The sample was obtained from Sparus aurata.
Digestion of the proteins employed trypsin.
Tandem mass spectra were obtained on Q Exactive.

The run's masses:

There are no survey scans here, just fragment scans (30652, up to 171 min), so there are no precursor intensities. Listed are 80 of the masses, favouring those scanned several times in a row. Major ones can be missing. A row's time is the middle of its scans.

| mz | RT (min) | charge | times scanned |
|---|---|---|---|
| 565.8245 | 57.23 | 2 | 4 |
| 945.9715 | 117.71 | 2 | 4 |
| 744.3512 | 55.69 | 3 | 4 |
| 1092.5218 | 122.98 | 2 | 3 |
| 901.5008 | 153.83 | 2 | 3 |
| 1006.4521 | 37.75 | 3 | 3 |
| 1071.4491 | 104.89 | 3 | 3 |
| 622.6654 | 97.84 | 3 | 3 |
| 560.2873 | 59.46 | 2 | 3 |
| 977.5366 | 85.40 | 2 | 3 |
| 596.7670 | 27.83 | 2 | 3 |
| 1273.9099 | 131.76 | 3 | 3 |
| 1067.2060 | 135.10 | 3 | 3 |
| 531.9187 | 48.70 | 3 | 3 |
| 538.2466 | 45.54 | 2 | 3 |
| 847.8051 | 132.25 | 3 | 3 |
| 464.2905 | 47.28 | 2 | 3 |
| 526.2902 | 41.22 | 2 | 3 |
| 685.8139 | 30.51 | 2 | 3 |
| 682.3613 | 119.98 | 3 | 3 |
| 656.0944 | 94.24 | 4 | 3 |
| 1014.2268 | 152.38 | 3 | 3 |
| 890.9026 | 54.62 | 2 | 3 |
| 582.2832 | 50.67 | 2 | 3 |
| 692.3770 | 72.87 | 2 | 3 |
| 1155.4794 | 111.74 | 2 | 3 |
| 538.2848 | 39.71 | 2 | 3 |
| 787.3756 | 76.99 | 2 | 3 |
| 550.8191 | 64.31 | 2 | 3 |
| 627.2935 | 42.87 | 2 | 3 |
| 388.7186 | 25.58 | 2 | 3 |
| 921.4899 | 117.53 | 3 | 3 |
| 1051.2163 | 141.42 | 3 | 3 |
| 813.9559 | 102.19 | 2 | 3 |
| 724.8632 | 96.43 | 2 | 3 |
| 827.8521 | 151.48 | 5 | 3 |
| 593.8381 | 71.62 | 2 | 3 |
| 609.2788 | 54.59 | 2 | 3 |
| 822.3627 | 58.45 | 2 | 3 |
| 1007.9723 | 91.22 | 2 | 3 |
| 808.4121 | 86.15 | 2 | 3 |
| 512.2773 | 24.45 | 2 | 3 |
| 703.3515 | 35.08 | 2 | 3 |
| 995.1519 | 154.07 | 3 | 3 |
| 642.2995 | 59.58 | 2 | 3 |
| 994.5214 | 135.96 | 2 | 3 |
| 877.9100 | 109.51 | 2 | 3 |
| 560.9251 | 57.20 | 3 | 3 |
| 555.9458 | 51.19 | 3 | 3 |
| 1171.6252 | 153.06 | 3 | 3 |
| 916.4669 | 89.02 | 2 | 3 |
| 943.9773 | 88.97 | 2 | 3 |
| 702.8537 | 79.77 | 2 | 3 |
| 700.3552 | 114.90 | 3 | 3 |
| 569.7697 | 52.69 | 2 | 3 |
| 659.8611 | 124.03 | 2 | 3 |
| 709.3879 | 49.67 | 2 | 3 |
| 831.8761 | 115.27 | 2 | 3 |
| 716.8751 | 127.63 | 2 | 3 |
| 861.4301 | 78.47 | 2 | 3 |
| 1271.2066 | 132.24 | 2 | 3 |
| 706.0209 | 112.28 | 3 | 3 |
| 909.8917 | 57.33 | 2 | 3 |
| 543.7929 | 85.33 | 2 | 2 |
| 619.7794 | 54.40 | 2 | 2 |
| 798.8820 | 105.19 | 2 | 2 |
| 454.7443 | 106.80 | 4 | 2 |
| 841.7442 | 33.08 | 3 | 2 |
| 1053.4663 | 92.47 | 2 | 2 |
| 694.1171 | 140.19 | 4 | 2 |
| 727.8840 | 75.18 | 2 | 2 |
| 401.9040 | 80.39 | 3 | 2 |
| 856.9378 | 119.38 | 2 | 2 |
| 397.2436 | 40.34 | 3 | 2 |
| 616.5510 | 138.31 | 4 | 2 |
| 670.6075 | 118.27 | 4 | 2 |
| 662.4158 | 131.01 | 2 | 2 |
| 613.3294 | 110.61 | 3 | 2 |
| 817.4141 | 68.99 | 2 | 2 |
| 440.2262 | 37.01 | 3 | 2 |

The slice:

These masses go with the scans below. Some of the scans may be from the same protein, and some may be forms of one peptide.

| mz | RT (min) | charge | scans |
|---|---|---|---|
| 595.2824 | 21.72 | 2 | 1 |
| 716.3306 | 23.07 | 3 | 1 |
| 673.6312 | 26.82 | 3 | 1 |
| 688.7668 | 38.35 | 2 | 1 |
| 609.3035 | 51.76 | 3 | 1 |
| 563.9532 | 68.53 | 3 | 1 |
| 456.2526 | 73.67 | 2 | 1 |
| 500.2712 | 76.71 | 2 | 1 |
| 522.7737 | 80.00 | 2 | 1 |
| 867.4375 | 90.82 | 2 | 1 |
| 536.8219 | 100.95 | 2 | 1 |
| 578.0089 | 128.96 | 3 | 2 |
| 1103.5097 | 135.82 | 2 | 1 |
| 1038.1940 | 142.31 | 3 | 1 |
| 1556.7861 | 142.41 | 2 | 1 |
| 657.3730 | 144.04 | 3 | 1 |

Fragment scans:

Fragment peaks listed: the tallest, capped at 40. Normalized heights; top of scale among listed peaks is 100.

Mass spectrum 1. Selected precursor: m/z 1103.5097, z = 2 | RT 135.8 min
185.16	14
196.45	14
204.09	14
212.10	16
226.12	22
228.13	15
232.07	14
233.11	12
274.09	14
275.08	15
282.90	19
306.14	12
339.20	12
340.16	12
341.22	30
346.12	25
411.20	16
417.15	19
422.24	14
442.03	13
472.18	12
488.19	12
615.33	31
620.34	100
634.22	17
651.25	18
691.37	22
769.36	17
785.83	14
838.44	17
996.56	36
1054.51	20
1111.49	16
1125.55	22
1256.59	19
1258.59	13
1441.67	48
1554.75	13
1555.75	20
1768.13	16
Putative peptide: no confident match

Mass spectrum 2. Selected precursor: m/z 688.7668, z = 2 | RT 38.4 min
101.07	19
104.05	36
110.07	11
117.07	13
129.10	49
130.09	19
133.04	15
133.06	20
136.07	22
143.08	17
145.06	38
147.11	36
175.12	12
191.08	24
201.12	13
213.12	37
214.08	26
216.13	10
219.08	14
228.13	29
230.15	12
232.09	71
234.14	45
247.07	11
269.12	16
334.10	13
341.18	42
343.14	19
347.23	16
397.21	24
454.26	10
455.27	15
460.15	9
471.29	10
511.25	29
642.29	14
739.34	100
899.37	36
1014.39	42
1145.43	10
Putative peptide: SGSMDC[+57.0215]PMNYSK (0.99)
Source protein: a variant or close relative of von Willebrand factor A domain-containing protein 5A-like (LOC115566878, A0A671W736)
Peak labels:
mz,ion
147.11,y1
234.14,y2
397.21,y3
511.25,y4
642.29,y5
739.34,y6
899.37,y7
1014.39,y8
1145.43,y9
145.06,b2
232.09,b3
129.10,y1-H2O
130.09,y1-NH3
216.13,y2-H2O
214.08,b3-H2O
460.15,b5-H2O
117.07,a2
191.08,internal-SM-CO
219.08,internal-SM
247.07,internal-MD
334.10,internal-SMD
343.14,internal-PMN
104.05,Imm-M
133.04,Imm-C(cam)
136.07,Imm-Y

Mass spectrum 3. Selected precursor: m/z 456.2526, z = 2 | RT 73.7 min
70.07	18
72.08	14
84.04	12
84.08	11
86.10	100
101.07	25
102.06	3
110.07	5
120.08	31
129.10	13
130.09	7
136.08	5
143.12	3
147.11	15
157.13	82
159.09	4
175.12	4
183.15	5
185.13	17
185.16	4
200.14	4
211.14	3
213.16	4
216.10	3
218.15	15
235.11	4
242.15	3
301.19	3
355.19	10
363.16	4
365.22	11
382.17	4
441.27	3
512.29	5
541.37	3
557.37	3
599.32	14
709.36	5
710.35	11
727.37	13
Putative peptide: ALQSFFAK (0.99)
Source protein: Carboxypeptidase (si:ch211-122f10.4, A0A671UEE7)
Peak labels:
mz,ion
147.11,y1
218.15,y2
365.22,y3
512.29,y4
599.32,y5
727.37,y6
185.13,b2
129.10,y1-H2O
130.09,y1-NH3
200.14,y2-H2O
709.36,y6-H2O
710.35,y6-NH3
355.19,y6-H2O²⁺
157.13,a2
216.10,internal-QS
235.11,internal-SF
242.15,internal-LQ
363.16,internal-QSF
382.17,internal-SFF
84.04,Imm-Q-NH3
84.08,Imm-K-NH3
86.10,Imm-L/I
101.07,Imm-Q
120.08,Imm-F

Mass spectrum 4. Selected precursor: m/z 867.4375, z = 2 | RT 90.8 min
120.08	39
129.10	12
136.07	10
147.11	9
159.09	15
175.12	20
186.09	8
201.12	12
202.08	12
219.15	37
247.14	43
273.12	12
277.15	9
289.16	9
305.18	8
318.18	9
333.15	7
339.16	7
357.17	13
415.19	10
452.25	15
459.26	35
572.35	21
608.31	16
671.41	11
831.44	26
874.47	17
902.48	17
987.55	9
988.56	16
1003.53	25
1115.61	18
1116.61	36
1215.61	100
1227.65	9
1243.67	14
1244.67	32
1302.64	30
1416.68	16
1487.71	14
Putative peptide: VFANSPDTAC[+57.0215]VIGLNR (0.99)
Source protein: ATP-dependent 6-phosphofructokinase (PFKL, A0A671Z490)
Peak labels:
mz,ion
175.12,y1
289.16,y2
459.26,y4
572.35,y5
671.41,y6
831.44,y7
902.48,y8
1003.53,y9
1215.61,y11
608.31,y11²⁺
1302.64,y12
1416.68,y13
1487.71,y14
247.14,b2
318.18,b3
415.19,b4-NH3
219.15,a2
186.09,internal-AN
202.08,internal-NS
273.12,internal-ANS
333.15,internal-FAN
120.08,Imm-F

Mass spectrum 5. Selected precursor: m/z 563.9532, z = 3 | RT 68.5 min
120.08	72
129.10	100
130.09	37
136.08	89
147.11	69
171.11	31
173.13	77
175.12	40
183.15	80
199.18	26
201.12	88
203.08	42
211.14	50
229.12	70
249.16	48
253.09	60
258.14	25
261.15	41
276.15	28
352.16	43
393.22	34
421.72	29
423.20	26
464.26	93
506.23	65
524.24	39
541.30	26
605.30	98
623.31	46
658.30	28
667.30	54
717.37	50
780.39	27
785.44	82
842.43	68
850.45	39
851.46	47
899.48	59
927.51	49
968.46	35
Putative peptide: DHVATVVSTLNYENK (0.99)
Source protein: von Willebrand factor A domain-containing protein 5A-like (LOC115566878, A0A671W736)
Peak labels:
mz,ion
147.11,y1
261.15,y2
667.30,y5
780.39,y6
968.46,y8
253.09,b2
352.16,b3
423.20,b4
524.24,b5
623.31,b6
129.10,y1-H2O
130.09,y1-NH3
506.23,b5-H2O
605.30,b6-H2O
136.08,Imm-Y

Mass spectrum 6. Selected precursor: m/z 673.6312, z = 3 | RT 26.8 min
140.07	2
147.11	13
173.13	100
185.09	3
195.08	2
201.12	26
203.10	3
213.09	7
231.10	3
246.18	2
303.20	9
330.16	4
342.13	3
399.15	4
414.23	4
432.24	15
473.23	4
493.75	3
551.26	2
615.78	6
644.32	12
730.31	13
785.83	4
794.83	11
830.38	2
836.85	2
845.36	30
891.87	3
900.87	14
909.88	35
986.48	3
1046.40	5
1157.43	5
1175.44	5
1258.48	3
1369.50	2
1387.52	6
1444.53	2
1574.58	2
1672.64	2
Putative peptide: SLETENDEDRGEPDEGVK (0.99)
Source protein: von Willebrand factor A domain-containing protein 5A-like (LOC115566878, A0A671W736)
Peak labels:
mz,ion
147.11,y1
246.18,y2
303.20,y3
432.24,y4
644.32,y6
830.38,y8
986.48,y9
493.75,y9²⁺
551.26,y10²⁺
615.78,y11²⁺
730.31,y13²⁺
794.83,y14²⁺
845.36,y15²⁺
909.88,y16²⁺
201.12,b2
330.16,b3
414.23,y4-H2O
785.83,y14-H2O²⁺
900.87,y16-H2O²⁺
173.13,a2
185.09,internal-PD-CO
203.10,internal-ET-CO
213.09,internal-PD
231.10,internal-ET
342.13,internal-EPD
399.15,internal-GEPD

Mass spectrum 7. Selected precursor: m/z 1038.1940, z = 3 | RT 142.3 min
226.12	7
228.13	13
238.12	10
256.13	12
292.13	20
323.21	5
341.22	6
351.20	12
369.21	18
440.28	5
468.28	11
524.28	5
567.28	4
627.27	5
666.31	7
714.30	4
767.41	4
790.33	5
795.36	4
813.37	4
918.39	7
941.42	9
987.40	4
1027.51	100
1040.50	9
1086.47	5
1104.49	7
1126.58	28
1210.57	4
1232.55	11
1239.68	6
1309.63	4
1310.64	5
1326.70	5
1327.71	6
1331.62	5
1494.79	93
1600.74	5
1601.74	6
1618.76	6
Putative peptide: YQPQGSEGASVQVTSVPASLVPYSLSFSAR (0.90)
Source protein: von Willebrand factor A domain-containing protein 5A-like (LOC115566878, A0A671W736)
Peak labels:
mz,ion
567.28,y5
767.41,y7
1027.51,y9
1126.58,y10
1239.68,y11
1326.70,y12
1494.79,y14
292.13,b2
790.33,b7
918.39,b9
1104.49,b11
1232.55,b12
1331.62,b13
1618.76,b16
987.40,b10-H2O
1086.47,b11-H2O
1600.74,b16-H2O
1601.74,b16-NH3
226.12,internal-QP
228.13,internal-VQ
238.12,internal-PAS-H2O
256.13,internal-PAS
369.21,internal-PASL
468.28,internal-PASLV
1327.71,y12+i

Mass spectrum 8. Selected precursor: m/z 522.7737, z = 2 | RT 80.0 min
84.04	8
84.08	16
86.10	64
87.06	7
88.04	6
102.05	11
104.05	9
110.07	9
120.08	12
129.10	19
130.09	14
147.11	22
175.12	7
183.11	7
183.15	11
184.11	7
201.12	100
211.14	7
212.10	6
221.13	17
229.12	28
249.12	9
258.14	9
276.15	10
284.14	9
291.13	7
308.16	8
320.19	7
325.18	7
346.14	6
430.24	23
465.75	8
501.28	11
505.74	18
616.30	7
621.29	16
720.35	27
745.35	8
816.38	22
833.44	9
Putative peptide: NPLVDMVEK (0.99)
Source protein: Twinfilin-1 (TWF1, A0A671YCK4)
Peak labels:
mz,ion
147.11,y1
276.15,y2
621.29,y5
720.35,y6
833.44,y7
465.75,y8²⁺
212.10,b2
325.18,b3
129.10,y1-H2O
130.09,y1-NH3
258.14,y2-H2O
308.16,b3-NH3
87.06,a1
184.11,a2
346.14,internal-VDM
84.04,Imm-E-H2O
84.08,Imm-K-NH3
86.10,Imm-L/I
88.04,Imm-D
102.05,Imm-E
104.05,Imm-M
Likely also present: DLAEDAPWK (2+), giving b2 229.12, y3 430.24, y4 501.28, y5 616.30, y6 745.35, y7 816.38

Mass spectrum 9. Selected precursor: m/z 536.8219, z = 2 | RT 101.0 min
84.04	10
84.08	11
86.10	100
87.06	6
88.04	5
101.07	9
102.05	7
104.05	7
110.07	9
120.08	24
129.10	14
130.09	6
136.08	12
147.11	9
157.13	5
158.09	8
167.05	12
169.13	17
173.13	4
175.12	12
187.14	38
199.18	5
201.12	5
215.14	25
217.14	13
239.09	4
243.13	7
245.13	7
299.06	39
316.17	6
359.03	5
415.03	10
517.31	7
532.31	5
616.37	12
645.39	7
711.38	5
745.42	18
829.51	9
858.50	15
Putative peptide: TLIEVLTQR (0.99)
Source protein: Annexin (anxa3b, A0A671W8I4)
Peak labels:
mz,ion
175.12,y1
517.31,y4
616.37,y5
745.42,y6
858.50,y7
215.14,b2
158.09,y1-NH3
187.14,a2
243.13,internal-IE
84.04,Imm-E-H2O
86.10,Imm-L/I
101.07,Imm-Q
102.05,Imm-E

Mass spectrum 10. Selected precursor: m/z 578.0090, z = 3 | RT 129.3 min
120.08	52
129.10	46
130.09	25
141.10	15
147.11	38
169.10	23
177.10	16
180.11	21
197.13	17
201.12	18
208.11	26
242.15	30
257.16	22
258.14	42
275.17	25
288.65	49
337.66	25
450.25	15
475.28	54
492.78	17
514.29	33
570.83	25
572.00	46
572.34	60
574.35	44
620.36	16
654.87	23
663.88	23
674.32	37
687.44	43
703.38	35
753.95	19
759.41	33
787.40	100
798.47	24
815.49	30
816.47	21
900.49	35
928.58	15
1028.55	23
Putative peptide: QPPRDPLLQLVSLQK (0.99)
Source protein: von Willebrand factor A domain-containing protein 5A-like (LOC115566878, A0A671W736)
Peak labels:
mz,ion
147.11,y1
275.17,y2
475.28,y4
574.35,y5
687.44,y6
815.49,y7
928.58,y8
753.95,y13²⁺
129.10,y1-H2O
130.09,y1-NH3
257.16,y2-H2O
258.14,y2-NH3
798.47,y7-NH3
208.11,b2-H2O
288.65,b5-H2O²⁺
674.32,b6-NH3
337.66,b6-NH3²⁺
787.40,b7-NH3
900.49,b8-NH3
450.25,b8-H2O²⁺
1028.55,b9-NH3
514.29,b9-H2O²⁺
570.83,b10-H2O²⁺
620.36,b11-H2O²⁺
663.88,b12-H2O²⁺
572.00,precursor-H2O³⁺
201.12,internal-SL
242.15,internal-LQ
572.34,precursor-H2O³⁺+i

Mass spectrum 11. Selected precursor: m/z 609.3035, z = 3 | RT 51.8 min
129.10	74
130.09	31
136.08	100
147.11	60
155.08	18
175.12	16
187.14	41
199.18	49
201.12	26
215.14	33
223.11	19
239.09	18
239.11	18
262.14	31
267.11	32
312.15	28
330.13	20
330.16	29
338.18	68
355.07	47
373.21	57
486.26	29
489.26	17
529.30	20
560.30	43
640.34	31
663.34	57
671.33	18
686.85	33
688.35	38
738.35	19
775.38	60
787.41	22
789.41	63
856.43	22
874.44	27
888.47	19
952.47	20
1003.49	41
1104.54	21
Putative peptide: KTGQAPGFSYTQANIDK (0.90)
Source protein: Cytochrome c iso-1/iso-2-like (LOC115578336, A0A671XYI9)
Peak labels:
mz,ion
147.11,y1
262.14,y2
489.26,y4
560.30,y5
688.35,y6
789.41,y7
952.47,y8
486.26,b5
640.34,b7
787.41,b8
874.44,b9
129.10,y1-H2O
130.09,y1-NH3
671.33,y6-NH3
856.43,b9-H2O
136.08,Imm-Y

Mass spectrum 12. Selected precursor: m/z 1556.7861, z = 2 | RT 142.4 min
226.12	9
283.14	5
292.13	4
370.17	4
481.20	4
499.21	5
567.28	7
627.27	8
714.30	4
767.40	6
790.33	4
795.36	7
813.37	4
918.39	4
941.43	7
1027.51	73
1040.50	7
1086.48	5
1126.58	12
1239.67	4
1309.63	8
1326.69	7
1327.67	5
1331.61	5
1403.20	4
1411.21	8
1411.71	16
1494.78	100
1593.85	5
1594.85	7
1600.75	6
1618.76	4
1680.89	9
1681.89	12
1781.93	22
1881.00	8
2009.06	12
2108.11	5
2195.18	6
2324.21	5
The same neutral mass as scan 7, in a different charge state and at about the same time. Shared peaks include that scan's b16, y5, y7, y9, y10, y11, y12 and y14.
Putative peptide: YQPQGSEGASVQVTSVPASLVPYSLSFSAR (0.99)
Source protein: von Willebrand factor A domain-containing protein 5A-like (LOC115566878, A0A671W736)
Peak labels:
mz,ion
567.28,y5
767.40,y7
1027.51,y9
1126.58,y10
1239.67,y11
1326.69,y12
1494.78,y14
1593.85,y15
1680.89,y16
1781.93,y17
1881.00,y18
2009.06,y19
2108.11,y20
1411.21,y28²⁺
292.13,b2
790.33,b7
918.39,b9
1331.61,b13
1618.76,b16
1086.48,b11-H2O
1600.75,b16-H2O
226.12,internal-QP
283.14,internal-PQG
370.17,internal-PQGS
499.21,internal-PQGSE
1411.71,y28²⁺+i
1594.85,y15+i
1681.89,y16+i

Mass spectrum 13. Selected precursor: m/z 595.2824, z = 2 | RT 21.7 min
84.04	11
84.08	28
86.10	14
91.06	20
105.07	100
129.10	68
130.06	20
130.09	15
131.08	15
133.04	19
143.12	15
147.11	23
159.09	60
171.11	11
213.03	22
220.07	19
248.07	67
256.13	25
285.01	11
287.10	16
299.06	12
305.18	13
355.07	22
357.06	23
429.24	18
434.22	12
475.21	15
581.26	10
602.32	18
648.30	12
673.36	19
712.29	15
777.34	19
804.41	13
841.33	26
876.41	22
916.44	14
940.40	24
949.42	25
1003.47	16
Putative peptide: WSNEAAANAQK (0.99)
Source protein: Cysteine rich secretory protein 3 (CRISP3, A0A671VN15)
Peak labels:
mz,ion
147.11,y1
602.32,y6
673.36,y7
916.44,y9
1003.47,y10
129.10,y1-H2O
130.09,y1-NH3
712.29,b7-H2O
84.04,Imm-E-H2O
84.08,Imm-K-NH3
159.09,Imm-W
Likely also present: SC[+57.0215]VEMM[+15.9949]EGTK (2+), giving b2 248.07, y3 305.18, y4 434.22, y5 581.26, y7 841.33, y8 940.40

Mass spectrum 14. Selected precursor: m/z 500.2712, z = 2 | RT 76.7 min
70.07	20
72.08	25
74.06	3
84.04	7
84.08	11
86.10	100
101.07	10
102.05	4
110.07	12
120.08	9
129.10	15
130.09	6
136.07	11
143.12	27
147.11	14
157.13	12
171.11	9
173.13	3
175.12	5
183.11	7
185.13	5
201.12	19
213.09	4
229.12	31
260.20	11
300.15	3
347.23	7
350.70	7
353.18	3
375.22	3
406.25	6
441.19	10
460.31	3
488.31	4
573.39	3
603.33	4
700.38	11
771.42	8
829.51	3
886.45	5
Putative peptide: IEGPEVDLK (0.85); or DIPADILDK (0.10)
The fragments do not clearly separate these candidates.
Peak labels for the first candidate:
mz,ion
147.11,y1
260.20,y2
375.22,y3
603.33,y5
700.38,y6
350.70,y6²⁺
886.45,y8
300.15,b3
129.10,y1-H2O
130.09,y1-NH3
201.12,internal-EV-CO
229.12,internal-EV
441.19,internal-PEVD
70.07,Imm-P
72.08,Imm-V
84.04,Imm-E-H2O
84.08,Imm-K-NH3
86.10,Imm-L/I
102.05,Imm-E
Likely also present: AVQQLLSLK (2+), giving b2 171.11, y3 347.23, y4 460.31, y5 573.39, y7 829.51

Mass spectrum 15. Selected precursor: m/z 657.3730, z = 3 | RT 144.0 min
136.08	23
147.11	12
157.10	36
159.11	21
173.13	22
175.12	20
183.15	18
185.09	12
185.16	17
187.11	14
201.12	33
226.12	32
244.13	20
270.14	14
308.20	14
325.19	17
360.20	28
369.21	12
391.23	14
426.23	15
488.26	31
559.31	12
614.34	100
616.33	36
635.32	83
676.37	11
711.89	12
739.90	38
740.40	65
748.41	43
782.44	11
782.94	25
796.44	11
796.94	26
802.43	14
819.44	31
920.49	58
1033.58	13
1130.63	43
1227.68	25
Putative peptide: GVSVTVLSPPITALFQGQR (0.50); or GVSVTVLSPPITAIFQGQR (0.50)
These differ only by I and L, which have the same mass.
Source protein: von Willebrand factor A domain-containing protein 5A-like (LOC115566878, A0A671W736)
Peak labels for the first candidate:
mz,ion
175.12,y1
360.20,y3
488.26,y4
635.32,y5
748.41,y6
819.44,y7
920.49,y8
1033.58,y9
1130.63,y10
1227.68,y11
614.34,y11²⁺
157.10,b2
244.13,b3
226.12,b3-H2O
325.19,b4-H2O
426.23,b5-H2O
159.11,internal-VS-CO
173.13,internal-VT-CO
185.09,internal-SP
187.11,internal-VS
201.12,internal-VT
308.20,internal-PPI

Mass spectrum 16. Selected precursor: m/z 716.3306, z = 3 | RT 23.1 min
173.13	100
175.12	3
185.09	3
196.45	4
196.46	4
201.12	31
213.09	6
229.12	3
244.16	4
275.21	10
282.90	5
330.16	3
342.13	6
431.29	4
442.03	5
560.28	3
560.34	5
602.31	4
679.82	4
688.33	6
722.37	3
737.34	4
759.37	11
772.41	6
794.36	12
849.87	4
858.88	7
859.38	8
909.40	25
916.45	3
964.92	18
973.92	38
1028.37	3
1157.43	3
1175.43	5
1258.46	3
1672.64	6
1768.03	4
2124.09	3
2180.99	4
Relative to scan 6, this peptide measures about 128.10 Da heavier. The peaks in common include scan 6's b2 and b3. Moved by the same mass, divided by the ion's charge: scan 6's y1 to 275.21 (y2 here), y3 to 431.29 (y4 here), y4 to 560.34 (y5 here), y6 to 772.41 (y7 here), y11²⁺ to 679.82 (y12²⁺ here).
Putative peptide: SLETENDEDRGEPDEGVKK (0.99)
Source protein: von Willebrand factor A domain-containing protein 5A-like (LOC115566878, A0A671W736)
Peak labels:
mz,ion
275.21,y2
431.29,y4
560.34,y5
772.41,y7
679.82,y12²⁺
737.34,y13²⁺
794.36,y14²⁺
858.88,y15²⁺
909.40,y16²⁺
973.92,y17²⁺
201.12,b2
330.16,b3
849.87,y15-H2O²⁺
964.92,y17-H2O²⁺
173.13,a2
185.09,internal-PD-CO
213.09,internal-PD
342.13,internal-EPD
859.38,y15²⁺+i

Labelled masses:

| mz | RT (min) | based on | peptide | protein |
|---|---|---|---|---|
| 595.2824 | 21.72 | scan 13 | WSNEAAANAQK | CRISP3 |
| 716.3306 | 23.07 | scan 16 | SLETENDEDRGEPDEGVKK | von Willebrand factor A domain-containing protein 5A-like (A0A671W736) |
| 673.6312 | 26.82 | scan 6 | SLETENDEDRGEPDEGVK | von Willebrand factor A domain-containing protein 5A-like (A0A671W736) |
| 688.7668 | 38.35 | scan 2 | SGSMDC[+57.0215]PMNYSK | a variant or close relative of von Willebrand factor A domain-containing protein 5A-like (A0A671W736) |
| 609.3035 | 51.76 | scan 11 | KTGQAPGFSYTQANIDK | Cytochrome c iso-1/iso-2-like (A0A671XYI9) |
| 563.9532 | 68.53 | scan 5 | DHVATVVSTLNYENK | von Willebrand factor A domain-containing protein 5A-like (A0A671W736) |
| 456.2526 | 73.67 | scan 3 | ALQSFFAK | si:ch211-122f10.4 |
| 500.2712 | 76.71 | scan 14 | IEGPEVDLK | - |
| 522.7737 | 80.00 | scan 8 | NPLVDMVEK | TWF1 |
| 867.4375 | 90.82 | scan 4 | VFANSPDTAC[+57.0215]VIGLNR | PFKL |
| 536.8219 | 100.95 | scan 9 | TLIEVLTQR | anxa3b |
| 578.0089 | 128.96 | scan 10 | QPPRDPLLQLVSLQK | von Willebrand factor A domain-containing protein 5A-like (A0A671W736) |
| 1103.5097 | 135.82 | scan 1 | unassigned | - |
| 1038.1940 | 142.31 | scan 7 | YQPQGSEGASVQVTSVPASLVPYSLSFSAR | von Willebrand factor A domain-containing protein 5A-like (A0A671W736) |
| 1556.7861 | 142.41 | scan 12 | YQPQGSEGASVQVTSVPASLVPYSLSFSAR | von Willebrand factor A domain-containing protein 5A-like (A0A671W736) |
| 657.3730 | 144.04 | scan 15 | GVSVTVLSPPITALFQGQR (I or L uncertain) | von Willebrand factor A domain-containing protein 5A-like (A0A671W736) |

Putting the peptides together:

- Scans 2, 5, 6, 7, 10, 12, 15 and 16: 7 peptides of von Willebrand factor A domain-containing protein 5A-like (LOC115566878, A0A671W736) or of its close relatives.